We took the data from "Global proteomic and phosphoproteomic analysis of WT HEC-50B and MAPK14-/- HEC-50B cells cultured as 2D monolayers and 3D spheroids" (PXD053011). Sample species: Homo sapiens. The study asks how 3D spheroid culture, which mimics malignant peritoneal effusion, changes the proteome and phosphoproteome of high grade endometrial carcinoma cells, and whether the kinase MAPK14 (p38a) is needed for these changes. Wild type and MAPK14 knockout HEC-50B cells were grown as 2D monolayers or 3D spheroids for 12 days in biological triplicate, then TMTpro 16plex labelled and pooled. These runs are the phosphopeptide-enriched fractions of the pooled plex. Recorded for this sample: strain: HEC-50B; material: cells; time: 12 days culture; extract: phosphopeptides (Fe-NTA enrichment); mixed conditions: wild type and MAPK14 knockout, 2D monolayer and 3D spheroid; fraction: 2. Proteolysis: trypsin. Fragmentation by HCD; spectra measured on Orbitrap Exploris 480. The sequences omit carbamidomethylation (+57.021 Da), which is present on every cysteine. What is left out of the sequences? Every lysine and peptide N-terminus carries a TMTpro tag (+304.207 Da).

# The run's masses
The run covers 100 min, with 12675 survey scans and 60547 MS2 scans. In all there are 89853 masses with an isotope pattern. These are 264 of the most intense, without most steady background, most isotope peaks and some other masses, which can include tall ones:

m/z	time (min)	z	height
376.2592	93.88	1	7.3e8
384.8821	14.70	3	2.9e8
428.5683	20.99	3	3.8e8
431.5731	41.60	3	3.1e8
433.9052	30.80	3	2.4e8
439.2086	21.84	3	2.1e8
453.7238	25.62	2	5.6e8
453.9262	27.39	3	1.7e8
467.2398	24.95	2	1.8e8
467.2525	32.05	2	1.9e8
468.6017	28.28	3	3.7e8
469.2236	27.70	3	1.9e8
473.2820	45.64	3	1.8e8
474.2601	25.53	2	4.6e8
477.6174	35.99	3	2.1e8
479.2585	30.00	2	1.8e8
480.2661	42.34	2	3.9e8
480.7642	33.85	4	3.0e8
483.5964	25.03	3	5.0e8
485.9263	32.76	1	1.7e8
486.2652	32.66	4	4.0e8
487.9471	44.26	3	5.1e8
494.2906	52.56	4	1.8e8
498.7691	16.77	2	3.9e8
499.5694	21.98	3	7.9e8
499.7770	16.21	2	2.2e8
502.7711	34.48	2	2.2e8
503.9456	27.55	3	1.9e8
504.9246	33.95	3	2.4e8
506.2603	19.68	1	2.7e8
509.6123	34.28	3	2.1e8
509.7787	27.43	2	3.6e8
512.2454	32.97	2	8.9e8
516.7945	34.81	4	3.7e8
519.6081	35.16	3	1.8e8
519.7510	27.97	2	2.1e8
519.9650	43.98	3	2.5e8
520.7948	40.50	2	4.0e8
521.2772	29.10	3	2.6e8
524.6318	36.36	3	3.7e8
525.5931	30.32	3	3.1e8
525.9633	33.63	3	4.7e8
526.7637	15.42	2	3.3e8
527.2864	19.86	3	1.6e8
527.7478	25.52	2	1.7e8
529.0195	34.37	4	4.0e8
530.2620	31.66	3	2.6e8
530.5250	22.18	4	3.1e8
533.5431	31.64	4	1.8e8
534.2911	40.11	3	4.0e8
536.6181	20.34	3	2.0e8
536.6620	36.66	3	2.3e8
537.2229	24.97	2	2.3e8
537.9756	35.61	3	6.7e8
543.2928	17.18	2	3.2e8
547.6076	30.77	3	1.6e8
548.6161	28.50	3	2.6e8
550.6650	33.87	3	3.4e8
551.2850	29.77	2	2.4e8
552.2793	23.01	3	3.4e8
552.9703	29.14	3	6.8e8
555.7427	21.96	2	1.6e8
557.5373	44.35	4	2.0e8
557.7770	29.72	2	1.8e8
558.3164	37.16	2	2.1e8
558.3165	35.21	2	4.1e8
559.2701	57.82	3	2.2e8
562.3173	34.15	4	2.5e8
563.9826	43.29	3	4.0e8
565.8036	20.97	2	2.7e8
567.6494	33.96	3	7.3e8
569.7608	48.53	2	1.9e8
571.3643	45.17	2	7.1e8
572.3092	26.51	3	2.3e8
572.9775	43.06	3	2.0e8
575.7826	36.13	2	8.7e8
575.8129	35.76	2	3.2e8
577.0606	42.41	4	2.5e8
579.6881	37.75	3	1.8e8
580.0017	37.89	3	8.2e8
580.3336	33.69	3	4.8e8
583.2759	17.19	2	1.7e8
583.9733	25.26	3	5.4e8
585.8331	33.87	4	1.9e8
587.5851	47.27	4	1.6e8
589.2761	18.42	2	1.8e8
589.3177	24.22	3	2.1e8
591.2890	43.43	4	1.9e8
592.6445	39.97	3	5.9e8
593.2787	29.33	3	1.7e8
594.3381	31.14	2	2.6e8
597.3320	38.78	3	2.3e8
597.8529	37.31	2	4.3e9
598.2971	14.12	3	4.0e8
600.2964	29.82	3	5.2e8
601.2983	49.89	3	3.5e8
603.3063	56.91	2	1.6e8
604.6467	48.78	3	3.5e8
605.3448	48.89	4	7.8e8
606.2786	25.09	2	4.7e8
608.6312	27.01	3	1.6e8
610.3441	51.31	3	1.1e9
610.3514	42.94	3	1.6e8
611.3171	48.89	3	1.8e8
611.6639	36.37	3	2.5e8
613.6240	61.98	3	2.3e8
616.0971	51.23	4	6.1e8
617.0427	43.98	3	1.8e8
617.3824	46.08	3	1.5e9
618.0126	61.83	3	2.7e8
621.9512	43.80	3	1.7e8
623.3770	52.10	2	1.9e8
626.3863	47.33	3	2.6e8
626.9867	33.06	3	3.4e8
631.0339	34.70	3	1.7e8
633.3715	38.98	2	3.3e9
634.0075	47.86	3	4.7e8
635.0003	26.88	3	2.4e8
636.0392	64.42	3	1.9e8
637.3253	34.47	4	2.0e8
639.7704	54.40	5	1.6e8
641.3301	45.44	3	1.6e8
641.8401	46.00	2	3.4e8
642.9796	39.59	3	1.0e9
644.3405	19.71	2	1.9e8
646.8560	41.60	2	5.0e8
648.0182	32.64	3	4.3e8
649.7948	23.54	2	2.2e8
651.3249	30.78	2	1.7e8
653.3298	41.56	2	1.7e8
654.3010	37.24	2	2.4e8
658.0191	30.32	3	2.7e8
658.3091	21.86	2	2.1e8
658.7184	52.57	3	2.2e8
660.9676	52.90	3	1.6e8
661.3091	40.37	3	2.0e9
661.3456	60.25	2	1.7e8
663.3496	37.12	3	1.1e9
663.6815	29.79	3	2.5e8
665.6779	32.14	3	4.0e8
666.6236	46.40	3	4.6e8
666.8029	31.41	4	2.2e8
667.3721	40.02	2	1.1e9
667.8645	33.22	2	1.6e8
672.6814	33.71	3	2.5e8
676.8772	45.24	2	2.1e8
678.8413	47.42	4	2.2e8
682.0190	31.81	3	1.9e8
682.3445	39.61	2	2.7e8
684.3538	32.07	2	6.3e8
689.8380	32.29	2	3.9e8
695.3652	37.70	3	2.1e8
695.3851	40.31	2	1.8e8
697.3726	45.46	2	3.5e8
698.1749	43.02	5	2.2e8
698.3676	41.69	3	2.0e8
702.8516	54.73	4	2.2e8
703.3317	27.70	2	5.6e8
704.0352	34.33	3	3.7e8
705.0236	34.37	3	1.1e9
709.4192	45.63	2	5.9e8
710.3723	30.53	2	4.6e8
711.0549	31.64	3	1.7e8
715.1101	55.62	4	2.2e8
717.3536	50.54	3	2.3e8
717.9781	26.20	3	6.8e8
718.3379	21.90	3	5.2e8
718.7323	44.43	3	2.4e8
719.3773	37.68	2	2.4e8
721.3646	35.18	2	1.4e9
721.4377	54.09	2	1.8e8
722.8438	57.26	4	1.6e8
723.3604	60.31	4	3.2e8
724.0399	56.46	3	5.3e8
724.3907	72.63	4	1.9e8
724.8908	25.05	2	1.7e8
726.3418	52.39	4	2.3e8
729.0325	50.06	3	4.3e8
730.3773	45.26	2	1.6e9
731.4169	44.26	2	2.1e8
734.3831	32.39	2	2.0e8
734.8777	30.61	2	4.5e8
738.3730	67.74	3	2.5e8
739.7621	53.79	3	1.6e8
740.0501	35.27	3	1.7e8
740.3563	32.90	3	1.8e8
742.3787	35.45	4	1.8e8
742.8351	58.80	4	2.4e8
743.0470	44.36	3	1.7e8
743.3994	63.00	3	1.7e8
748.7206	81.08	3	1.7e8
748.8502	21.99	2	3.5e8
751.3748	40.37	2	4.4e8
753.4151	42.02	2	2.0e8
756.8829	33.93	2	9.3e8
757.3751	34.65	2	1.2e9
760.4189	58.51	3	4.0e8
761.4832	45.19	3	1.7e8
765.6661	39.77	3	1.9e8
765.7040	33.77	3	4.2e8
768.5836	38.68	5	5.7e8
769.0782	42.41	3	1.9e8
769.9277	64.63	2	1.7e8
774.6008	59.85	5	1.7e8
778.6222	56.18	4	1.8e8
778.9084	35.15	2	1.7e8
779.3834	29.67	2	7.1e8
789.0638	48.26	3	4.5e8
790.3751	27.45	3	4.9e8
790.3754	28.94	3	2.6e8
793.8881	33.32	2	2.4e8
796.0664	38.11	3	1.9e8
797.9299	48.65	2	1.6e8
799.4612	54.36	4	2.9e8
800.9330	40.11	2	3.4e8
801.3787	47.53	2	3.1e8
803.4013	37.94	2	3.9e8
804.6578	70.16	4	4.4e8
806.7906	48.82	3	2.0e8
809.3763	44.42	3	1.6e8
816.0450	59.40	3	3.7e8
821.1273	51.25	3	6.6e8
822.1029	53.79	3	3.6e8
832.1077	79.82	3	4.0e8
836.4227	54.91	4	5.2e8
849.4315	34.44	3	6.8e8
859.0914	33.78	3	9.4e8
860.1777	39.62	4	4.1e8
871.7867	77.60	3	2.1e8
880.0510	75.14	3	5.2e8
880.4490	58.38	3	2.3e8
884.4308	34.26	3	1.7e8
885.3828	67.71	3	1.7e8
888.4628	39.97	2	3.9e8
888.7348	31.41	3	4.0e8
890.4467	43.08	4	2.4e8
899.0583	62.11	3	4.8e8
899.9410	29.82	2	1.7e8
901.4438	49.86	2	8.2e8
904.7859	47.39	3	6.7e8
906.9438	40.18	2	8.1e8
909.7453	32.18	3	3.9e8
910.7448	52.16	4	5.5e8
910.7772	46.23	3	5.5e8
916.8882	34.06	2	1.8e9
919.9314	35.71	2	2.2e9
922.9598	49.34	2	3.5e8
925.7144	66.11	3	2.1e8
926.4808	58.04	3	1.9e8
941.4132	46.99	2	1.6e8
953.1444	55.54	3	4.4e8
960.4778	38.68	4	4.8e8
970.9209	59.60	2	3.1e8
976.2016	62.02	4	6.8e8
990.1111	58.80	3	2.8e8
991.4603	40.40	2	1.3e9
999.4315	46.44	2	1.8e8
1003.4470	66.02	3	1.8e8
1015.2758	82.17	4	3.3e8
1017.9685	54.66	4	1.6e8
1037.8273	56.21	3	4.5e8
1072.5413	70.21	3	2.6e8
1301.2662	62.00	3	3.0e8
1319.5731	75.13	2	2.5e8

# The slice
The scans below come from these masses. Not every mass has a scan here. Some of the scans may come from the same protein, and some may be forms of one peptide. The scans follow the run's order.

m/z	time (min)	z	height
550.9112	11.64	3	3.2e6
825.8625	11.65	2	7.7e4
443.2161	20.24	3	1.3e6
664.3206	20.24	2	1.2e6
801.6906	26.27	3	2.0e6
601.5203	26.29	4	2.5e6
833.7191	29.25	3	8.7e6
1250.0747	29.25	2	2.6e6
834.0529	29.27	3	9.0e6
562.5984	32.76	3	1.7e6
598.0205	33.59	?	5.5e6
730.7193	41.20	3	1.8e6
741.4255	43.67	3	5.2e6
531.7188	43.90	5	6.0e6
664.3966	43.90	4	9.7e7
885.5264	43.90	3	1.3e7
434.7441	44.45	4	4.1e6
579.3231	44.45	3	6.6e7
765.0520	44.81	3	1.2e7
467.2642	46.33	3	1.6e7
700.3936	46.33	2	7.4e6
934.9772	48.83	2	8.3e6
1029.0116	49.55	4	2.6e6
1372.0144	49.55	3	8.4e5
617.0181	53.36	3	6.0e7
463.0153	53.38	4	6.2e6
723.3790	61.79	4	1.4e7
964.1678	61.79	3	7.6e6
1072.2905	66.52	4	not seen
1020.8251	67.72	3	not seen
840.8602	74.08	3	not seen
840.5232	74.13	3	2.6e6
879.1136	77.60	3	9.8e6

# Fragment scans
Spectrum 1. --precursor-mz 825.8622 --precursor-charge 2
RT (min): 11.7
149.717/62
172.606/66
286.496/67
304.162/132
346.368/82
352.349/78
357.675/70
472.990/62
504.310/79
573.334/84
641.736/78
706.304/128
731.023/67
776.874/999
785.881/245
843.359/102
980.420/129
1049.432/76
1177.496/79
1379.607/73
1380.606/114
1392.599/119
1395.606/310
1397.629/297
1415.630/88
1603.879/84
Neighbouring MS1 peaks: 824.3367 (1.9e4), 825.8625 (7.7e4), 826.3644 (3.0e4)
Matches: {"AQS[Phospho]HHGSEEER": 0.99}
Source protein: PX domain-containing protein kinase-like protein (PXK, Q7Z7A4)
Peak labels: precursor-H3PO4++ (776.874) | y2 (304.162) | y8 (980.420) | y6 (706.304) | y7 (843.359) | b3-H3PO4 (573.334) | y10-H3PO4 (1177.496) | b2 (504.310) | y9-H3PO4 (1049.432)

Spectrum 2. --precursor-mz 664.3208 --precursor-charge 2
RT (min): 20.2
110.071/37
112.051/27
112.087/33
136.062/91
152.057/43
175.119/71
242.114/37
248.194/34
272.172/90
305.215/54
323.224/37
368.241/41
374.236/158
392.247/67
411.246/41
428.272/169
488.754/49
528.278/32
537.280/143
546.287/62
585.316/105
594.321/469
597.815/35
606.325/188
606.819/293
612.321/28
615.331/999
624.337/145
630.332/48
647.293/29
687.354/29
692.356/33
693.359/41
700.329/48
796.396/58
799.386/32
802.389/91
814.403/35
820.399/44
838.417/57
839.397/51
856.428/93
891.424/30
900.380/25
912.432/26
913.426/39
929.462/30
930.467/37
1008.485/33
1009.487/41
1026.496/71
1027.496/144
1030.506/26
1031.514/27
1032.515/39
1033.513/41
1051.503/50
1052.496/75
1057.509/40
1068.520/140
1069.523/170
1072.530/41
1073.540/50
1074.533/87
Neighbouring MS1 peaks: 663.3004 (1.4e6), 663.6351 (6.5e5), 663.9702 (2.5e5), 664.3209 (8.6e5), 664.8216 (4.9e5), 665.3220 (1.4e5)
Matches: {"S[Phospho]PESDRPR": 0.98}
Source protein: RNA-binding protein 15 (RBM15, Q96T37)
Peak labels: precursor-H3PO4++ (615.331) | y3 (428.272) | y7 (856.428) | b5-H3PO4 (802.389) | y2 (272.172) | y1 (175.119) | y7-H2O (838.417) | intact tag (305.215) | y7-NH3 (839.397) | y5 (630.332) | y3-NH3 (411.246) | imm(R-NH3) (112.087) | b7-H3PO4++ (528.278) | y5-H2O (612.321)

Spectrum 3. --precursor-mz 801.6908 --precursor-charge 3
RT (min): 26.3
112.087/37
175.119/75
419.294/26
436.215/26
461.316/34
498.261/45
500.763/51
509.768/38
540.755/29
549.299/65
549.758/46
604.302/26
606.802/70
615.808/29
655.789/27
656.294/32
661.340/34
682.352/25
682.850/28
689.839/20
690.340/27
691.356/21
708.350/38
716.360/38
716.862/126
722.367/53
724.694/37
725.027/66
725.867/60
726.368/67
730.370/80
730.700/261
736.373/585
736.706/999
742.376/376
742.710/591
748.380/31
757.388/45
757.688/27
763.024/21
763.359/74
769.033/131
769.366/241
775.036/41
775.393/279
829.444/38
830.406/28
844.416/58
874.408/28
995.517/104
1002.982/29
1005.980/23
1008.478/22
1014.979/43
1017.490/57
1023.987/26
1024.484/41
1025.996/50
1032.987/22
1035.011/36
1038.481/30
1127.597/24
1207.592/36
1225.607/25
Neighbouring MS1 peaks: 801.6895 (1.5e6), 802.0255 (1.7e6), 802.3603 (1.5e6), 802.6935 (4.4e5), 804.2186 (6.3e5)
Matches: {"RHCAPS[Phospho]PDRS[Phospho]PELSSSR": 0.99}
Source protein: RNA-binding protein 15 (RBM15, Q96T37)
Peak labels: y7 (775.393) | precursor-H3PO4+++ isotope (769.366) | precursor-H3PO4+++ (769.033) | b6-H3PO4 (995.517) | y1 (175.119) | y11-H3PO4++ (606.802) | y5 (549.299) | y8-H3PO4 (844.416) | y9-H3PO4++ (500.763) | y7-H2O (757.388) | b6-H3PO4++ (498.261) | b4 (829.444) | imm(R-NH3) (112.087) | b8-H3PO4 (1207.592) | b1 (461.316) | y11++ isotope (656.294) | b9-H3PO4++ isotope (682.850) | y11++ (655.789) | b8-H3PO4++ (604.302) | y4 (436.215) | b9-H3PO4++ (682.352)

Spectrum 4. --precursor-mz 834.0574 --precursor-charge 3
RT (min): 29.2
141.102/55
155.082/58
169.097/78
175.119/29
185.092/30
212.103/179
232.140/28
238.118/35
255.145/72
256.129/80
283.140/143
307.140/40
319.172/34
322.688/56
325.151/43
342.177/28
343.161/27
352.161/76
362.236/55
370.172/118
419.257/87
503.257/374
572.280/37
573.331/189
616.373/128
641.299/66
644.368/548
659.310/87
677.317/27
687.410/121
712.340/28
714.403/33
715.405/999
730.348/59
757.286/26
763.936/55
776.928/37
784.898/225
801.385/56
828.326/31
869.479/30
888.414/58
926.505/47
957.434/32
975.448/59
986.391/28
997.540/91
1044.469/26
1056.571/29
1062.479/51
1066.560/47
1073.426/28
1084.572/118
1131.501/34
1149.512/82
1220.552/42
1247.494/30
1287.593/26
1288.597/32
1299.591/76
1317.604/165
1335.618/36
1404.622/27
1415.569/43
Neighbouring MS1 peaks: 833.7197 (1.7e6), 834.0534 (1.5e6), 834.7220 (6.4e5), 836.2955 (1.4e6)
Matches: {"GGPGAAPGGASPASSSSAASS[Phospho]PSSGR with an M+1 precursor": 0.95}
Source protein: Krueppel-like factor 16 (KLF16, Q9BXK1)
Peak labels: b6 (715.405) | b5 (644.368) | y5 (503.257) | b4 (573.331) | internal GPG (212.103) | y15-H3PO4 (1317.604) | internal GPGA (283.140) | a5 (616.373) | a6 (687.410) | b11 (1084.572) | internal PGGAS (370.172) | b10 (997.540) | b2 (419.257) | y7-H3PO4 (659.310) | y13-H3PO4 (1149.512) | internal ASP (256.129) | internal AP (169.097) | y8-H3PO4 (730.348) | y11-H3PO4 (975.448) | internal GP (155.082) | y10-H3PO4 (888.414) | y9-H3PO4 (801.385) | b1 (362.236) | internal AP-CO (141.102) | y12-H3PO4 (1062.479) | b11-H2O (1066.560) | b9 (926.505) | y15 (1415.569) | y14-H3PO4 (1220.552) | y6-H3PO4 (572.280) | internal ASP-H2O (238.118) | y3 (319.172) | y8 (828.326) | b8 (869.479) | y13 (1247.494) | internal SP (185.092) | a11 (1056.571) | y1 (175.119) | y10 (986.391) | y2 (232.140) | y11 (1073.426) | y16-H3PO4 (1404.622) | internal SPAS (343.161) | y7 (757.286)

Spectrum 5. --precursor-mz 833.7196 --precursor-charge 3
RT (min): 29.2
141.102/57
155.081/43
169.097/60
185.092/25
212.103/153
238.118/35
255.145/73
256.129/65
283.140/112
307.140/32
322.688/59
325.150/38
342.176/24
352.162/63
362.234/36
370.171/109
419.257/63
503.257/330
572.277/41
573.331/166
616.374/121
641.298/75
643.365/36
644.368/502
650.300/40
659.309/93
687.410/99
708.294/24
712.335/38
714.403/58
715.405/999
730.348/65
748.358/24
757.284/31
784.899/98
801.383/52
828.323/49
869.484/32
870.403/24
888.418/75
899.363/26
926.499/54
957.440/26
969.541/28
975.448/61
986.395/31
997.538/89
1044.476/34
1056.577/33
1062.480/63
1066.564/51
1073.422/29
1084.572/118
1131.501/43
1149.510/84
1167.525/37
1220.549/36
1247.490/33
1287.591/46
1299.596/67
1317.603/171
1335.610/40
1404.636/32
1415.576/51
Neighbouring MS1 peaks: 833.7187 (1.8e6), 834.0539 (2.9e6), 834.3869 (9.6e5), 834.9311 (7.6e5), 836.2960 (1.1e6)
Matches: {"GGPGAAPGGASPASSSSAASS[Phospho]PSSGR": 0.95}
Source protein: Krueppel-like factor 16 (KLF16, Q9BXK1)
Peak labels: b6 (715.405) | b5 (644.368) | y5 (503.257) | y15-H3PO4 (1317.603) | b4 (573.331) | internal GPG (212.103) | a5 (616.374) | b11 (1084.572) | internal GPGA (283.140) | internal PGGAS (370.171) | a6 (687.410) | y7-H3PO4 (659.309) | b10 (997.538) | y13-H3PO4 (1149.510) | y10-H3PO4 (888.418) | internal ASP (256.129) | y8-H3PO4 (730.348) | b2 (419.257) | y12-H3PO4 (1062.480) | y11-H3PO4 (975.448) | internal AP (169.097) | internal AP-CO (141.102) | b9 (926.499) | y9-H3PO4 (801.383) | y15 (1415.576) | b11-H2O (1066.564) | y8 (828.323) | internal GP (155.081) | y6-H3PO4 (572.277) | b1 (362.234) | y14-H3PO4 (1220.549) | internal ASP-H2O (238.118) | a11 (1056.577) | y13 (1247.490) | y16-H3PO4 (1404.636) | b8 (869.484) | y10 (986.395) | y7 (757.284) | y11 (1073.422) | a10 (969.541) | y9 (899.363) | internal SP (185.092) | y15++ (708.294)

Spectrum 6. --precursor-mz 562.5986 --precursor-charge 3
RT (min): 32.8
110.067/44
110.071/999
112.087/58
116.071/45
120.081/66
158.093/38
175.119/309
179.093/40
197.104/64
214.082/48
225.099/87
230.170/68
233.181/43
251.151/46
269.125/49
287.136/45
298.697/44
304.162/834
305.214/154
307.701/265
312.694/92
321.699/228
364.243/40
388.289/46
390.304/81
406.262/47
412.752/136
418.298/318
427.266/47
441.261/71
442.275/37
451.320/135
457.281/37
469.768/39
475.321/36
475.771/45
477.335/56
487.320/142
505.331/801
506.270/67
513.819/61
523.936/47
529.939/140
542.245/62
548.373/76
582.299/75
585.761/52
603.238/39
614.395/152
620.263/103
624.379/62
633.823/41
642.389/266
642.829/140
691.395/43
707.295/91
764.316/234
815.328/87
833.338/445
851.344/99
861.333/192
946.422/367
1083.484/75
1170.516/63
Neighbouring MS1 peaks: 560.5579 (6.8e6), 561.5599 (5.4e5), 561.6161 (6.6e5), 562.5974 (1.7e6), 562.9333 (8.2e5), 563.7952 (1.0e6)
Matches: {"ISHLS[Phospho]GSGSGDER": 0.99}
Source protein: RNA-binding protein 15 (RBM15, Q96T37)
Peak labels: imm(H) (110.071) | y2 (304.162) | b2 (505.331) | y9-H3PO4 (833.338) | y10-H3PO4 (946.422) | b1 (418.298) | y1 (175.119) | b3 (642.389) | y8 (764.316) | b3++ (321.699) | intact tag (305.214) | a3 (614.395) | b2-H2O (487.320) | precursor-H3PO4+++ (529.939) | b11-H3PO4++ (642.829) | b5-H3PO4++ (412.752) | y6 (620.263) | b3-H2O++ (312.694) | y7 (707.295) | internal SH (225.099) | a1 (390.304) | y11-H3PO4 (1083.484) | b6-H3PO4++ (441.261) | internal SH-CO (197.104) | y12-H3PO4 (1170.516) | y11-H3PO4++ (542.245) | b3-H2O (624.379) | imm(R-NH3) (112.087) | a2 (477.335) | y12-H3PO4++ (585.761) | internal HL (251.151) | y2-NH3 (287.136) | y6-NH3 (603.238) | y1-NH3 (158.093)

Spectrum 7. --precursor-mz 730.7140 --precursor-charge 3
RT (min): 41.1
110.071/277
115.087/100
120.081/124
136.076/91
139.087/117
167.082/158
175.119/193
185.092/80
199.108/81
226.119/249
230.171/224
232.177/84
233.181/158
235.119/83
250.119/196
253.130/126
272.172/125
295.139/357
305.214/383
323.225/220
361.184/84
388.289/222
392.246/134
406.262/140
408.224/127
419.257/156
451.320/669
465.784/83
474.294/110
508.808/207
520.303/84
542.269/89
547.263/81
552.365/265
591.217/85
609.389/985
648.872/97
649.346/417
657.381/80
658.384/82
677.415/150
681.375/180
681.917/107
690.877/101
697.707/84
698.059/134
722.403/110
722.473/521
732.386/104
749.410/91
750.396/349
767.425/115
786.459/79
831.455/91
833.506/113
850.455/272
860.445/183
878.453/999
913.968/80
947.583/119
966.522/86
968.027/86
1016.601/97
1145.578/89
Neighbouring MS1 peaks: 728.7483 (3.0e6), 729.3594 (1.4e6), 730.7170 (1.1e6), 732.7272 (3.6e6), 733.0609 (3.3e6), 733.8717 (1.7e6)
Matches: {"NTETQPTS[Phospho]PQLGTK": 0.95}
Source protein: Isoform 2 of Bromodomain-containing protein 1 (BRD1, O95696-2)
Peak labels: b5 (878.453) | y3 (609.389) | y1 (451.320) | y4 (722.473) | b3 (649.346) | intact tag (305.214) | b4 (750.396) | a5 (850.455) | y2 (552.365) | internal QP (226.119) | y7-H3PO4++ (508.808) | b5-H2O (860.445) | b1 (419.257) | precursor-H3PO4+++ (698.059) | y6 (947.583) | y5-NH3 (833.506) | y6++ (474.294) | y11-H3PO4++ (722.403) | b4-H2O (732.386) | y7-H3PO4 (1016.601) | b8-H3PO4 (1145.578) | internal PTS[Phospho]PQ (591.217) | b2 (520.303) | y6-NH3++ (465.784) | internal PT (199.108)

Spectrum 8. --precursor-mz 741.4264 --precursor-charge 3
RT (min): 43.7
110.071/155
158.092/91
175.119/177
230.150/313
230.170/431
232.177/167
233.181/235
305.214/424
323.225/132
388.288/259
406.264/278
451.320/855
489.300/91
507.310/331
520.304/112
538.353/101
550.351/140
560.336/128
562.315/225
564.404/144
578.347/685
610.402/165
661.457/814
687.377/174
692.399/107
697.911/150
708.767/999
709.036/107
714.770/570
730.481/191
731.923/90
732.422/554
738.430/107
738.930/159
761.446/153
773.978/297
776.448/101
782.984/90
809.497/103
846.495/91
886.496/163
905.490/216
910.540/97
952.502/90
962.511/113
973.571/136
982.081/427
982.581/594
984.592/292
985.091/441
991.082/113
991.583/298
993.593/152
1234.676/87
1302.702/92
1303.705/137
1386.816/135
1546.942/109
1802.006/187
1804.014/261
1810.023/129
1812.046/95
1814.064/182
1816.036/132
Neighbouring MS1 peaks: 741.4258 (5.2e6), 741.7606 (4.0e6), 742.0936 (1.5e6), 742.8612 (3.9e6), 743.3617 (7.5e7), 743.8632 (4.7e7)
Matches: {"TTAPTEGKS[Phospho]PLK": 0.99}
Source protein: RNA-binding protein 15 (RBM15, Q96T37)
Peak labels: precursor-H3PO4+++ (708.767) | y1 (451.320) | y3 (661.457) | b3 (578.347) | b9-H3PO4++ (732.422) | intact tag (305.214) | b2 (507.310) | y9-H3PO4++ (773.978) | b1 (406.264) | b6 (905.490) | y4-H3PO4 (730.481) | y6-H3PO4++ (610.402) | b8++ (697.911) | y2 (564.404) | a3 (550.351) | b3-H2O (560.336) | b7 (962.511) | y9-H3PO4 (1546.942) | y10-H3PO4++ (809.497) | b5 (776.448) | b2-H2O (489.300)

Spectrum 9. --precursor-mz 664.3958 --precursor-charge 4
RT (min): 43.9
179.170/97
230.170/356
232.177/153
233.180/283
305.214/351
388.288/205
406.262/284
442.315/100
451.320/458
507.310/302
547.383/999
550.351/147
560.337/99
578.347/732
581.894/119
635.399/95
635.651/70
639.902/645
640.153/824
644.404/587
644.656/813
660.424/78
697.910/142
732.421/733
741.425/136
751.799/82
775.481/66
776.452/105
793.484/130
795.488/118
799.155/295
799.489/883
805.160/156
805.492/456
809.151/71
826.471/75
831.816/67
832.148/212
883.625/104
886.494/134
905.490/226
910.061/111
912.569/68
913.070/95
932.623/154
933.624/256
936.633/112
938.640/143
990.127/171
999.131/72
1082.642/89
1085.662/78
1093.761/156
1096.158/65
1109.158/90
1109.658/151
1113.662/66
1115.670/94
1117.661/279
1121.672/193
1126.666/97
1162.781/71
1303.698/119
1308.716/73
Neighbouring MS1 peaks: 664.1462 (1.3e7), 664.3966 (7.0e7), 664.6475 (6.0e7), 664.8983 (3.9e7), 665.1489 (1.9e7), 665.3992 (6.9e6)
Relative to scan 8, this peptide measures about 432.30 Da heavier. The peaks in common include scan 8's b1, b2, b3, b5, b6, b8++ and y1. Shifted by that mass: scan 8's y3 to 1093.761 (y4 here).
Matches: {"TTAPTEGKS[Phospho]PLKK": 0.99}
Source protein: RNA-binding protein 15 (RBM15, Q96T37)
Peak labels: y4++ (547.383) | precursor-H3PO4++++ isotope (640.153) | b9-H3PO4++ (732.421) | b3 (578.347) | precursor-H3PO4++++ (639.902) | y1 (451.320) | intact tag (305.214) | b2 (507.310) | b1 (406.262) | b6 (905.490) | y10-H3PO4++ (990.127) | y4 (1093.761) | a3 (550.351) | b8++ (697.910) | y5-H3PO4++ (581.894) | b5 (776.452) | y2 (883.625) | y2++ (442.315) | b3-H2O (560.337) | y5-H3PO4 (1162.781)

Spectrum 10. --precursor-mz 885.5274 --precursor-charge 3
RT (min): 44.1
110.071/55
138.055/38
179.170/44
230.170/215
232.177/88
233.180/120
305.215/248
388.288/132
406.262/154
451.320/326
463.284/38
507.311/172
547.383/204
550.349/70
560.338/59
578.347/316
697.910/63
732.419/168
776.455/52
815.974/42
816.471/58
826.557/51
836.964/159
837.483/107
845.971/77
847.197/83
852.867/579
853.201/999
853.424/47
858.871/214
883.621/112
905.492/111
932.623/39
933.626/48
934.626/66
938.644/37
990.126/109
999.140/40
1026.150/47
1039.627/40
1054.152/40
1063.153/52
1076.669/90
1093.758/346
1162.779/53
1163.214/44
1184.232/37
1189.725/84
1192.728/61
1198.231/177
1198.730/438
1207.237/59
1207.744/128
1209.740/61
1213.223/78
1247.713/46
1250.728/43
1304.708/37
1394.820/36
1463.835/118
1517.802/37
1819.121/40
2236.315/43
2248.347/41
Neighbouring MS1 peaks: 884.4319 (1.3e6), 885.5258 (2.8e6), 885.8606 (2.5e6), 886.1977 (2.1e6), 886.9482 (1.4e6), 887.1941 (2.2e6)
The same neutral mass as scan 9, in a different charge state and at about the same time. Shared peaks include that scan's b3, b5, b6, b8++, y1, y2, y4 and y4++.
Matches: {"TTAPTEGKS[Phospho]PLKK": 0.99}
Source protein: RNA-binding protein 15 (RBM15, Q96T37)
Peak labels: precursor-H3PO4+++ isotope (853.201) | precursor-H3PO4+++ (852.867) | y4 (1093.758) | y1 (451.320) | b3 (578.347) | intact tag (305.215) | y4++ (547.383) | b2 (507.311) | b9-H3PO4++ (732.419) | b1 (406.262) | b9-H3PO4 (1463.835) | y2 (883.621) | b6 (905.492) | y10-H3PO4++ (990.126) | b11-H3PO4++ (837.483) | a3 (550.349) | b8++ (697.910) | b3-H2O (560.338) | y5-H3PO4 (1162.779) | b5 (776.455) | y7-H3PO4++ (826.557) | b8 (1394.820)

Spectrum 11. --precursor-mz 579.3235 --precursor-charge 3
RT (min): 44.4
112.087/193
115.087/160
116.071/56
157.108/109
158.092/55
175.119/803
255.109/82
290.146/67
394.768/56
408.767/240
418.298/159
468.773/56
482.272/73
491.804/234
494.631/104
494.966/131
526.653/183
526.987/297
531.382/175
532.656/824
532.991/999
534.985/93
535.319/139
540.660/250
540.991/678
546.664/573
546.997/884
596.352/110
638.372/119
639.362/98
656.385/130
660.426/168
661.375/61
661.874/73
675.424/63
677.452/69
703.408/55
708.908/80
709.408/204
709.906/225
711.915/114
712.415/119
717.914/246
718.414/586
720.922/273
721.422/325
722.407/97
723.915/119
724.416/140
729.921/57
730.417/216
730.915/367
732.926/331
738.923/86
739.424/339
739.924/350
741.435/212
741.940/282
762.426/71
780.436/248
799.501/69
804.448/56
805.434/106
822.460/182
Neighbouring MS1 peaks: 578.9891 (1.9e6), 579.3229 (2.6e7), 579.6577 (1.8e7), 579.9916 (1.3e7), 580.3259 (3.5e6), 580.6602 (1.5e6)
Matches: {"LLERPS[Phospho]PIRDR": 0.99}
Source protein: RNA-binding protein 15 (RBM15, Q96T37)
Peak labels: precursor-H3PO4+++ isotope (546.997) | y1 (175.119) | precursor-H3PO4+++ (546.664) | b4++ (408.767) | b6-H3PO4++ (491.804) | imm(R-NH3) (112.087) | y7-H3PO4 (822.460) | b2 (531.382) | b3 (660.426) | b1 (418.298) | b9++ isotope (724.416) | y5 (656.385) | b9++ (723.915) | y5-H2O (638.372) | y1-H2O (157.108) | y5-NH3 (639.362) | internal PIRD (482.272) | b4-NH3 (799.501) | y2 (290.146) | y1-NH3 (158.092)

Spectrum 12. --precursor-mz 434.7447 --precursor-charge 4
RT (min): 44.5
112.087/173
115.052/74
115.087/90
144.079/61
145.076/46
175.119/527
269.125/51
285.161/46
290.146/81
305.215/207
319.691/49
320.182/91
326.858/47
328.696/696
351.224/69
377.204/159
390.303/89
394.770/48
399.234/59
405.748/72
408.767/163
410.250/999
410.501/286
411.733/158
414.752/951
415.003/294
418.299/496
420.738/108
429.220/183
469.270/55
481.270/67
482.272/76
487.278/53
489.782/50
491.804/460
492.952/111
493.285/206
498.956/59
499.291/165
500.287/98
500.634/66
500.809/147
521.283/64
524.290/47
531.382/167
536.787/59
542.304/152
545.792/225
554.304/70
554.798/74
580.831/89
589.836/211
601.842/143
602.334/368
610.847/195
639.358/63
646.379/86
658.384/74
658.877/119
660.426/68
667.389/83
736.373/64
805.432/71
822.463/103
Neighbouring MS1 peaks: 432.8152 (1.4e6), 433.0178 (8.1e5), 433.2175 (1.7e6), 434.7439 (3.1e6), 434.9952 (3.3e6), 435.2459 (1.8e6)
Same neutral mass as scan 11, in a different charge state and at about the same time. The peaks in common include scan 11's b1, b2, b3, b4++, y1 and y2.
Matches: {"LLERPS[Phospho]PIRDR": 0.99}
Source protein: RNA-binding protein 15 (RBM15, Q96T37)
Peak labels: precursor-H3PO4++++ (410.250) | y5++ (328.696) | y1 (175.119) | b1 (418.299) | b6-H3PO4++ (491.804) | precursor-H3PO4++++ isotope (410.501) | intact tag (305.215) | y10-H3PO4++ (610.847) | y3-NH3 (429.220) | imm(R-NH3) (112.087) | b2 (531.382) | b4++ (408.767) | y7-H3PO4++ (411.733) | y4-NH3 (542.304) | y7-H3PO4 (822.463) | y5-NH3++ (320.182) | a1 (390.303) | y2 (290.146) | internal PIRD (482.272) | y9-H3PO4++ (554.304) | b3 (660.426) | b10+++ (521.283) | y5-NH3 (639.358) | internal LER (399.234) | y8-H3PO4++ (489.782) | y5-H2O++ (319.691)

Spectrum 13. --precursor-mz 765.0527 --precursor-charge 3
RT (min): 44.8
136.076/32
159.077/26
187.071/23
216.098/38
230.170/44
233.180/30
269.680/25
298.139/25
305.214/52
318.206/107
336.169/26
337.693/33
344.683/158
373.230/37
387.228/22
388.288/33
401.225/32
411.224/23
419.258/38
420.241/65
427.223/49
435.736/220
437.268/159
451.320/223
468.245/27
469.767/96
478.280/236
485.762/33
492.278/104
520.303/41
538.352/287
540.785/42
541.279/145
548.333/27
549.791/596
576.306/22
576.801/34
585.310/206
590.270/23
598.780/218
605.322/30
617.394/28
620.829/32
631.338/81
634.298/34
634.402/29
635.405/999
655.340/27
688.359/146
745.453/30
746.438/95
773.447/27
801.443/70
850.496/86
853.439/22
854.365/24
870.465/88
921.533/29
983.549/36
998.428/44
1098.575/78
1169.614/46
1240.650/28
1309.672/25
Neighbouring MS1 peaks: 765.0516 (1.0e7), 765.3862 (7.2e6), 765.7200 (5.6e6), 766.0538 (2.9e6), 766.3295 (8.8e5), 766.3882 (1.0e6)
Matches: {"EDRSDGSAPSTSTASSK with an M+2 precursor": 0.30}
Source protein: RNA-binding protein 15 (RBM15, Q96T37), if the peptide is right
Peak labels: y9++ (585.310) | b3-NH3++ (344.683) | y9 (1169.614) | y9-NH3++ (576.801) | y10++ (620.829) | y10 (1240.650) | y11-H2O++ (655.340) | y11-H2O (1309.672) | y2++ (269.680) | y9-H2O++ (576.306)

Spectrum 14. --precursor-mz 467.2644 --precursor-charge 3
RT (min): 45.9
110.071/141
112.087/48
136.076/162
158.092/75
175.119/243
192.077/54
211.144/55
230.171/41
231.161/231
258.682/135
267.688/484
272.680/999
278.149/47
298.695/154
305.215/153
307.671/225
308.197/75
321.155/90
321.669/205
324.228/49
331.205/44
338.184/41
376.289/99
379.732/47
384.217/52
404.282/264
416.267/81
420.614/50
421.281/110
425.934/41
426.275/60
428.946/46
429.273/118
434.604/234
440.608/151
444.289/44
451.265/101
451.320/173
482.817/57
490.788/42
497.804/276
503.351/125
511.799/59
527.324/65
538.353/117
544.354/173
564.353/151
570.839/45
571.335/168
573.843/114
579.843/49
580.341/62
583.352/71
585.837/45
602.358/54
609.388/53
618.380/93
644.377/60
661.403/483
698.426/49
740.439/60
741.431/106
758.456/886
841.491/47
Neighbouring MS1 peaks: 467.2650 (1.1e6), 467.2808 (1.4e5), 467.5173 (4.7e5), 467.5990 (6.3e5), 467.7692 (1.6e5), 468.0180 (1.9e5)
Matches: {"RT[Phospho]PPLLYR": 0.99}
Source protein: RNA-binding protein 15 (RBM15, Q96T37)
Peak labels: b2-H3PO4++ (272.680) | y6 (758.456) | y5 (661.403) | y1 (175.119) | precursor-H3PO4+++ (434.604) | b1++ (231.161) | b2++ (321.669) | b2-H3PO4 (544.354) | imm(Y) (136.076) | intact tag (305.215) | y4 (564.353) | internal PPLL (421.281) | y6-NH3 (741.431) | y3 (451.265) | y2-NH3 (321.155) | y1-NH3 (158.092) | internal PPL (308.197) | y5-NH3 (644.377) | b5-H3PO4++ (426.275) | b6-H3PO4++ (482.817) | internal PL (211.144) | internal PLL (324.228) | imm(R-NH3) (112.087) | y6++ (379.732) | y7-H3PO4 (841.491) | y5++ (331.205) | y2 (338.184)

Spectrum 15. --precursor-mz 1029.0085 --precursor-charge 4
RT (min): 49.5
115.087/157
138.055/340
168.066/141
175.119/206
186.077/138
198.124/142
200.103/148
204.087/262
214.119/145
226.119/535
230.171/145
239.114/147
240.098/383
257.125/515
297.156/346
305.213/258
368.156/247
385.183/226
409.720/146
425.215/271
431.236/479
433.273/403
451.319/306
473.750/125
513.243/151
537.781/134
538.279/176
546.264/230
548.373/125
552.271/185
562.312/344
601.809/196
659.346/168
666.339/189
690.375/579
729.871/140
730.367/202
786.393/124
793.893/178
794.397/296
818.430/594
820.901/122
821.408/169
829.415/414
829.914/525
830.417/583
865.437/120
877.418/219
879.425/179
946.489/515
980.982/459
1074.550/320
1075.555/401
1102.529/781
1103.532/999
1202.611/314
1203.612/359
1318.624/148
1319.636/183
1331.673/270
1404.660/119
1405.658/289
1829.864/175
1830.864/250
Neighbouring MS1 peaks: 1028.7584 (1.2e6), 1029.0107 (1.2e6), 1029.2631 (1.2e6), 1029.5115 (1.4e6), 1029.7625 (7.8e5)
Matches: {"QEQQQQQQQQAAAVAAAATPQAQSSQPQSMLDQQR with an M+1 precursor": 0.65, "QEQQQQQQQQAAAVAAAATPQAQSSQ[Deamidated]PQSMLDQQR": 0.05, "QEQQQQQQQQAAAVAAAATPQ[Deamidated]AQSSQPQSMLDQQR": 0.05, "QEQQQQQQQQAAAVAAAATPQAQ[Deamidated]SSQPQSMLDQQR": 0.05}
The extra dalton could be deamidation or an isotope peak.
Source protein: Bromodomain-containing protein 4 (BRD4, O60885)
Peak labels for the leading candidate: y9 isotope (1103.532) | y9 (1102.529) | b4 (818.430) | b3 (690.375) | b5 (946.489) | y3 (431.236) | b1 (433.273) | b6 isotope (1075.555) | b7 isotope (1203.612) | internal PQA (297.156) | b2 (562.312) | b6 (1074.550) | b7 (1202.611) | y12 isotope (1405.658) | internal PQAQ (425.215) | intact tag (305.213) | y4 (546.264) | internal QQQ (385.183) | y7 (877.418) | y1 (175.119) | y5 (659.346) | internal QQQQ (513.243) | internal AAA (214.119) | y12 (1404.660)

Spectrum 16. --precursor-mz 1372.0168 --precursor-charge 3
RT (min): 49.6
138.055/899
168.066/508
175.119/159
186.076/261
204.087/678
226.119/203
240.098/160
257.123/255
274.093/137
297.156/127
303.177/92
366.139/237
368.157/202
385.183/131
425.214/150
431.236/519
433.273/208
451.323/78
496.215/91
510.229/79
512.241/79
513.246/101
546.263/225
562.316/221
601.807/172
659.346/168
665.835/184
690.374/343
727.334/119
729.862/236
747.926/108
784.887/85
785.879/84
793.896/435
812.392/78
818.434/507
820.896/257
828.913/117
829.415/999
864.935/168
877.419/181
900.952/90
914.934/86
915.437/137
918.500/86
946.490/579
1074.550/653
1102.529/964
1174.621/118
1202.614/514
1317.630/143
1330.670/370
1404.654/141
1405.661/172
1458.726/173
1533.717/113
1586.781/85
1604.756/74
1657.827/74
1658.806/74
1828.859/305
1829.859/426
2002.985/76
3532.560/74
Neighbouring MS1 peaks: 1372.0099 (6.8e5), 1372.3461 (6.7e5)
Matches: {"QEQQQQQQQQAAAVAAAATPQAQSSQPQSMLDQQR with an M+2 precursor": 0.95}
Source protein: Bromodomain-containing protein 4 (BRD4, O60885)
Peak labels: y9 (1102.529) | b6 (1074.550) | b5 (946.490) | y3 (431.236) | b7 (1202.614) | b4 (818.434) | y16 isotope (1829.859) | b8 (1330.670) | b3 (690.374) | y16 (1828.859) | internal QQ (257.123) | y4 (546.263) | b2 (562.316) | b1 (433.273) | internal PQ (226.119) | y7 (877.419) | b9 (1458.726) | y12 isotope (1405.661) | y5 (659.346) | y1 (175.119) | internal PQAQ (425.214) | y11 (1317.630) | y12 (1404.654) | y16++ isotope (915.437) | internal QQQ (385.183) | internal PQA (297.156) | a7 (1174.621) | internal QQQQ (513.246) | y2 (303.177) | y16++ (914.934) | a5 (918.500) | b10 (1586.781) | b11 (1657.827)

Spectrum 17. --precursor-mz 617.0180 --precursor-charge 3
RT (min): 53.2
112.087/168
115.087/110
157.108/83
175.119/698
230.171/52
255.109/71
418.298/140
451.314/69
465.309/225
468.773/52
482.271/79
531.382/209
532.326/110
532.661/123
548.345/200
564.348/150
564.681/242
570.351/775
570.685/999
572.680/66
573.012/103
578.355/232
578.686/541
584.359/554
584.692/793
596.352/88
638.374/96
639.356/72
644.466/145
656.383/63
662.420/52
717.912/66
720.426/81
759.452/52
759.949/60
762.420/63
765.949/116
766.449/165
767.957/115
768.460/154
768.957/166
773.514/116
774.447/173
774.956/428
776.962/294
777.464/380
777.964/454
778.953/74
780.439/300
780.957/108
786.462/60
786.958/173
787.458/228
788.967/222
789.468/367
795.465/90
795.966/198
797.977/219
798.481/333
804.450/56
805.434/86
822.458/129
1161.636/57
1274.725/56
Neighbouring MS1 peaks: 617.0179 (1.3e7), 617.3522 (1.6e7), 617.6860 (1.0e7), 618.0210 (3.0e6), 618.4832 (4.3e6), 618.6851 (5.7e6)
Relative to scan 12, the neutral mass is about 113.08 Da heavier. Recurring here: that scan's b1, b2 and y1. Moved by the same mass, divided by the ion's charge: scan 12's b3 to 773.514 (b4 here), b4++ to 465.309 (b5++ here).
Matches: {"LLLERPS[Phospho]PIRDR": 0.99}
Source protein: RNA-binding protein 15 (RBM15, Q96T37)
Peak labels: precursor-H3PO4+++ isotope (584.692) | y1 (175.119) | precursor-H3PO4+++ (584.359) | b5++ (465.309) | b2 (531.382) | b7-H3PO4++ (548.345) | imm(R-NH3) (112.087) | b3 (644.466) | b1 (418.298) | y7-H3PO4 (822.458) | b4 (773.514) | y5-H2O (638.374) | y1-H2O (157.108) | internal PIRD (482.271) | y5-NH3 (639.356) | y5 (656.383)

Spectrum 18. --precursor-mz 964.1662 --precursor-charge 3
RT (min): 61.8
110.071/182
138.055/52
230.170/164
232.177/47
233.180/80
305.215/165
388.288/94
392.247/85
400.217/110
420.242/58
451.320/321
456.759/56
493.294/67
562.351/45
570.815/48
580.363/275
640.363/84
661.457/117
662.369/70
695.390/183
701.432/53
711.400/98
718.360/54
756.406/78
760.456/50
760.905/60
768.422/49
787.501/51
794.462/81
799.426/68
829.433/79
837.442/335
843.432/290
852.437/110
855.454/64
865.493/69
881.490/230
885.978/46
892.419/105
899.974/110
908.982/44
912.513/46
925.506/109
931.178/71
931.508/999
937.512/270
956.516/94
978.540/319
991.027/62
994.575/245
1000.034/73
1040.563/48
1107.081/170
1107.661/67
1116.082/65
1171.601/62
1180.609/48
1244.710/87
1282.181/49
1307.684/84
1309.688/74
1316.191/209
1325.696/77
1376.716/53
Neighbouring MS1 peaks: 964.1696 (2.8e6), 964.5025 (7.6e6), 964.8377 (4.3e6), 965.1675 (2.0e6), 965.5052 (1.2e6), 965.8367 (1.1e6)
Matches: {"STFAGS[Phospho]PERESIHILSVDEK": 0.98}
Source protein: CWF19-like protein 2 (CWF19L2, Q2TBE0)
Peak labels: precursor-H3PO4+++ (931.508) | b6-H3PO4 (837.442) | y1 (451.320) | y14++ (978.540) | b13-H3PO4++ (843.432) | y2 (580.363) | y6 (994.575) | y5 (881.490) | y3 (695.390) | imm(H) (110.071) | b18-H3PO4++ (1107.081) | intact tag (305.215) | b14-H3PO4++ (899.974) | b13++ (892.419) | b4 (711.400) | b15-H3PO4++ (956.516) | y8 (1244.710) | b1 (392.247) | b3 (640.363) | y4 (794.462) | b16-H3PO4++ (1000.034) | y12++ (865.493) | b2 (493.294) | y7 (1107.661) | b19-H3PO4++ (1171.601) | b11-H3PO4++ (718.360) | b5 (768.422) | y2-H2O (562.351)

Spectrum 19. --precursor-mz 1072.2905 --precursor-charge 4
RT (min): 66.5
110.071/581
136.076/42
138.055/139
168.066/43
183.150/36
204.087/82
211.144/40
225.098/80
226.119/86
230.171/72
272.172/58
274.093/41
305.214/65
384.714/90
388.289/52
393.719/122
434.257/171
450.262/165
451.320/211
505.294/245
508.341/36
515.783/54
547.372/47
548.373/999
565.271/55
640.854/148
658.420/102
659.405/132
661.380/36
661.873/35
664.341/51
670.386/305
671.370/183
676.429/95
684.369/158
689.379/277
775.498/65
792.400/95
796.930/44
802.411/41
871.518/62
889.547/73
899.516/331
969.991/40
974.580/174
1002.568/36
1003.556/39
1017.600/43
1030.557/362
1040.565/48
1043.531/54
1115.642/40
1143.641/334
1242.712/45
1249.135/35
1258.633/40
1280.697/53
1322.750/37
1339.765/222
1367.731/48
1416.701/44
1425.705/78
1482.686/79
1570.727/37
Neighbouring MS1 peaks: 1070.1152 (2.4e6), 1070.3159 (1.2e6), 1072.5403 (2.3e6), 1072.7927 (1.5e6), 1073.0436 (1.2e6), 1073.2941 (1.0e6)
Matches: {"EAPSPLMIHSPQMSQFQS[Phospho]LTHQSPPQQNVQPK": 0.45, "EAPSPLMIHSPQMSQFQSLTHQS[Phospho]PPQQNVQPK": 0.30, "EAPSPLMIHSPQMSQFQSLT[Phospho]HQSPPQQNVQPK": 0.15}
Too few site-determining ions to place the modification firmly.
Source protein: Bromodomain-containing protein 4 (BRD4, O60885)
Peak labels for the leading candidate: y2 (548.373) | imm(H) (110.071) | b7 (1030.557) | b8 (1143.641) | b6 (899.516) | y9++ (670.386) | b4 (689.379) | b2 (505.294) | y9 (1339.765) | y1 (451.320) | b4-H2O (671.370) | b1 (434.257) | b10++ (684.369) | b9++ (640.854) | y3-NH3 (659.405) | y3-H2O (658.420) | y3 (676.429) | internal PQ (226.119) | internal HS (225.098) | y5 (889.547) | intact tag (305.214) | y4 (775.498) | a6 (871.518) | internal PPQQN (565.271) | b16++ (1043.531) | b9 (1280.697) | internal PPQQNV (664.341) | b10 (1367.731) | y8 (1242.712) | b12++ (796.930) | y6 (1017.600) | a8 (1115.642) | b15++ (969.991) | internal PL (211.144) | y9-NH3 (1322.750) | a4 (661.380) | internal PL-CO (183.150) | a7 (1002.568) | y9-NH3++ (661.873) | b20-H3PO4++ (1249.135)

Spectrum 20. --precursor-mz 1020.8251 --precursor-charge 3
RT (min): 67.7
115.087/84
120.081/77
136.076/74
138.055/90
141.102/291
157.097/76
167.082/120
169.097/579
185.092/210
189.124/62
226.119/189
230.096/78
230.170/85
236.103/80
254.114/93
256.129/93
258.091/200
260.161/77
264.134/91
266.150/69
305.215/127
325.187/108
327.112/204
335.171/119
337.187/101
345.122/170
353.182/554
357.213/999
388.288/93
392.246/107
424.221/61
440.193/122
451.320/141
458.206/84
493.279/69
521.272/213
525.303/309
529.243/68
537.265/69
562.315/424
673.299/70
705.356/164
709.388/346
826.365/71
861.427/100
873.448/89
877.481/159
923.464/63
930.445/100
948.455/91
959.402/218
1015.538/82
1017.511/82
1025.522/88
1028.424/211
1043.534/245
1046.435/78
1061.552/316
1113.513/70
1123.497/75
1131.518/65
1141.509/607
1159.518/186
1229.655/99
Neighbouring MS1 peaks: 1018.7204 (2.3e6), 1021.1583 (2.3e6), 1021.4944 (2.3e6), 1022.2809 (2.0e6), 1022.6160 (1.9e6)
Matches: {"STS[Phospho]PSDSLPCSLAGSPAPSPAPSPAPAGL": 0.80, "ST[Phospho]SPSDSLPCSLAGSPAPSPAPSPAPAGL": 0.10}
Too few site-determining ions to place the modification firmly.
Source protein: Krueppel-like factor 16 (KLF16, Q9BXK1)
Peak labels for the leading candidate: y4 (357.213) | b8-H2O (1141.509) | internal PA (169.097) | internal SPAP (353.182) | b3-H3PO4 (562.315) | y8 (709.388) | y12 (1061.552) | y6 (525.303) | internal PA-CO (141.102) | b6 (959.402) | internal PAPSPA (521.272) | b7-H2O (1028.424) | internal PS (185.092) | internal PCS-H2O (327.112) | internal PC (258.091) | internal PAG (226.119) | b8 (1159.518) | internal PCS (345.122) | y10 (877.481) | intact tag (305.215) | internal PS-H2O (167.082) | b1 (392.246) | internal PAPA (337.187) | b6-H3PO4 (861.427) | y14 (1229.655) | internal SPA (256.129) | b7-H3PO4 (948.455) | internal SLPC (458.206) | b7 (1046.435) | internal PC-CO (230.096) | y3 (260.161) | internal PS-CO (157.097) | b5-H2O (826.365) | internal PSPAPS (537.265) | internal PAP (266.150) | internal PCSLA (529.243) | a8 (1131.518) | y2 (189.124)

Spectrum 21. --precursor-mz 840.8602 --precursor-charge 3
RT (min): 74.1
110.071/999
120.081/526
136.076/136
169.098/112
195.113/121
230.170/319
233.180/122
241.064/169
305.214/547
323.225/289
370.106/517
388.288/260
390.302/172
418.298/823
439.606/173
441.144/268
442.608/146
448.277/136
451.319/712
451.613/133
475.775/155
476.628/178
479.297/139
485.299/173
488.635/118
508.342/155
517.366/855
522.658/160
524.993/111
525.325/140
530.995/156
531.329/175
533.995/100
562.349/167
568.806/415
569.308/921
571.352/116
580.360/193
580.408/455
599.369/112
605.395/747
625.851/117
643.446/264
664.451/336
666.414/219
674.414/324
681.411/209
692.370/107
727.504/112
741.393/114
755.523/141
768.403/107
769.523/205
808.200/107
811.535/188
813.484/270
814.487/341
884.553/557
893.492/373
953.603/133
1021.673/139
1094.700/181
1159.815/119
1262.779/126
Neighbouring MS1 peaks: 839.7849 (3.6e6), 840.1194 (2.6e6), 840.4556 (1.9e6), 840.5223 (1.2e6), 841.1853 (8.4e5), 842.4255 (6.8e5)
Matches: {"LVPIKPAPLPLS[Phospho]PGK with an M+1 precursor": 0.99}
Source protein: Transcription factor Sp2 (SP2, Q02086)
Peak labels: b2 (517.366) | b1 (418.298) | y3 (605.395) | y1 (451.319) | y6-H3PO4 (884.553) | intact tag (305.214) | b5++ (580.408) | b7++ (664.451) | y4-H3PO4 (674.414) | internal PIK (643.446) | b9++ (769.523) | internal PIKPA (811.535) | a1 (390.302) | y2 (508.342) | y10-H3PO4 (1262.779) | b5 (1159.815) | b4 (727.504)

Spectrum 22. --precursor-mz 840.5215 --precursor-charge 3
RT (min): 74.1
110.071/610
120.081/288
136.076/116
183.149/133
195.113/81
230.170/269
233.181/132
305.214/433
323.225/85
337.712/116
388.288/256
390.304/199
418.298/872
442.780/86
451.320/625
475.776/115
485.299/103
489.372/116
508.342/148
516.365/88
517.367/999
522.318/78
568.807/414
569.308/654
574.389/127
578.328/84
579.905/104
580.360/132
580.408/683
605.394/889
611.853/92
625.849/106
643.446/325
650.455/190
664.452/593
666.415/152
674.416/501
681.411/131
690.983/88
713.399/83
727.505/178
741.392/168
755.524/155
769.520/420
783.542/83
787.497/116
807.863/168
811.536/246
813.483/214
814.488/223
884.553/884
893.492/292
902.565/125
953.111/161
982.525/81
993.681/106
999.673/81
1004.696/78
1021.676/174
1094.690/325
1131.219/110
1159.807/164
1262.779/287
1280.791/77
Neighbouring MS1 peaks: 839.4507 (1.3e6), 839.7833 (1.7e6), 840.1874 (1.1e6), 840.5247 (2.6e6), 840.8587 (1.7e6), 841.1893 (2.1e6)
Matches: {"LVPIKPAPLPLS[Phospho]PGK": 0.99}
Source protein: Transcription factor Sp2 (SP2, Q02086)
Peak labels: b2 (517.367) | y3 (605.394) | y6-H3PO4 (884.553) | b1 (418.298) | b5++ (580.408) | y1 (451.320) | b7++ (664.452) | y4-H3PO4 (674.416) | intact tag (305.214) | b9++ (769.520) | internal PIK (643.446) | y8-H3PO4 (1094.690) | y10-H3PO4 (1262.779) | internal PIKPA (811.536) | a1 (390.304) | b4 (727.505) | precursor-H3PO4+++ (807.863) | b5 (1159.807) | y13-H3PO4++ (953.111) | y2 (508.342) | y5-H3PO4 (787.497) | y4-H3PO4++ (337.712) | a2 (489.372) | y6-H3PO4++ (442.780) | y6 (982.525)
Another precursor seems to contribute: LFTFHADICTLPDTEK (3+), giving y2 (580.360) | b3 (666.415) | y3 (681.411) | b4 (813.483) | y5 (893.492)

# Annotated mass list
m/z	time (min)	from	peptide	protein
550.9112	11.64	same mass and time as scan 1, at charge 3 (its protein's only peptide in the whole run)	AQS[Phospho]HHGSEEER	PXK (rests on one peptide)
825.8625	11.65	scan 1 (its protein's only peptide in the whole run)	AQS[Phospho]HHGSEEER	PXK (rests on one peptide)
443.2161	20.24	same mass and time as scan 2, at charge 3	S[Phospho]PESDRPR	RBM15
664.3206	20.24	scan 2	S[Phospho]PESDRPR	RBM15
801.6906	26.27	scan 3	RHCAPS[Phospho]PDRS[Phospho]PELSSSR	RBM15
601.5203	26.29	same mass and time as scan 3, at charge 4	RHCAPS[Phospho]PDRS[Phospho]PELSSSR	RBM15
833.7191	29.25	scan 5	GGPGAAPGGASPASSSSAASS[Phospho]PSSGR	KLF16
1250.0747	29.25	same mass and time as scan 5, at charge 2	GGPGAAPGGASPASSSSAASS[Phospho]PSSGR	KLF16
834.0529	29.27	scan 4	GGPGAAPGGASPASSSSAASS[Phospho]PSSGR with an M+1 precursor	KLF16
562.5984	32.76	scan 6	ISHLS[Phospho]GSGSGDER	RBM15
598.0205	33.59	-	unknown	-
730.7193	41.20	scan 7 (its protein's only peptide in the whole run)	NTETQPTS[Phospho]PQLGTK	BRD1 (rests on one peptide)
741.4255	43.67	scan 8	TTAPTEGKS[Phospho]PLK	RBM15
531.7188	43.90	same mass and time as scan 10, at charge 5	TTAPTEGKS[Phospho]PLKK	RBM15
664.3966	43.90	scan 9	TTAPTEGKS[Phospho]PLKK	RBM15
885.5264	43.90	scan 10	TTAPTEGKS[Phospho]PLKK	RBM15
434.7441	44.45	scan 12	LLERPS[Phospho]PIRDR	RBM15
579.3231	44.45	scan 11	LLERPS[Phospho]PIRDR	RBM15
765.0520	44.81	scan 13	EDRSDGSAPSTSTASSK with an M+2 precursor (only a guess)	RBM15, if the peptide is right
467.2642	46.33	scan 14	RT[Phospho]PPLLYR	RBM15
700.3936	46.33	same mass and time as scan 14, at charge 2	RT[Phospho]PPLLYR	RBM15
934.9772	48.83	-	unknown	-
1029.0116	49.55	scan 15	QEQQQQQQQQAAAVAAAATPQAQSSQPQSMLDQQR with an M+1 precursor (uncertain)	BRD4
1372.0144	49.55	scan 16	QEQQQQQQQQAAAVAAAATPQAQSSQPQSMLDQQR with an M+2 precursor	BRD4
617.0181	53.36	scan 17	LLLERPS[Phospho]PIRDR	RBM15
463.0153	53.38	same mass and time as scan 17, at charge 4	LLLERPS[Phospho]PIRDR	RBM15
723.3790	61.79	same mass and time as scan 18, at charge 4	STFAGS[Phospho]PERESIHILSVDEK	CWF19L2
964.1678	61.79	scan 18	STFAGS[Phospho]PERESIHILSVDEK	CWF19L2
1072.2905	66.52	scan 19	EAPSPLMIHSPQMSQFQS[Phospho]LTHQSPPQQNVQPK (site uncertain)	BRD4
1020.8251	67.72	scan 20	STS[Phospho]PSDSLPCSLAGSPAPSPAPSPAPAGL (site uncertain)	KLF16
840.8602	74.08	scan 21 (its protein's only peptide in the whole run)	LVPIKPAPLPLS[Phospho]PGK with an M+1 precursor	SP2 (rests on one peptide)
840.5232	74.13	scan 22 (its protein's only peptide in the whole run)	LVPIKPAPLPLS[Phospho]PGK	SP2 (rests on one peptide)
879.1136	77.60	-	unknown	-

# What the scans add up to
- Scans 2, 3, 6, 8, 9, 10, 11, 12, 14 and 17: 8 peptides of RNA-binding protein 15 (RBM15, Q96T37). These scans cover residues 204-216, 567-574, 656-663, 665-681, 694-705 and 733-745 of its 977 residues. Scan 13 may belong here too.
- Scans 4, 5 and 20: 2 peptides of Krueppel-like factor 16 (KLF16, Q9BXK1). These scans cover residues 89-114 and 224-252 of its 252 residues.
- Scans 15, 16 and 19: 2 peptides of Bromodomain-containing protein 4 (BRD4, O60885). These scans cover residues 1061-1092 and 1291-1325 of its 1362 residues.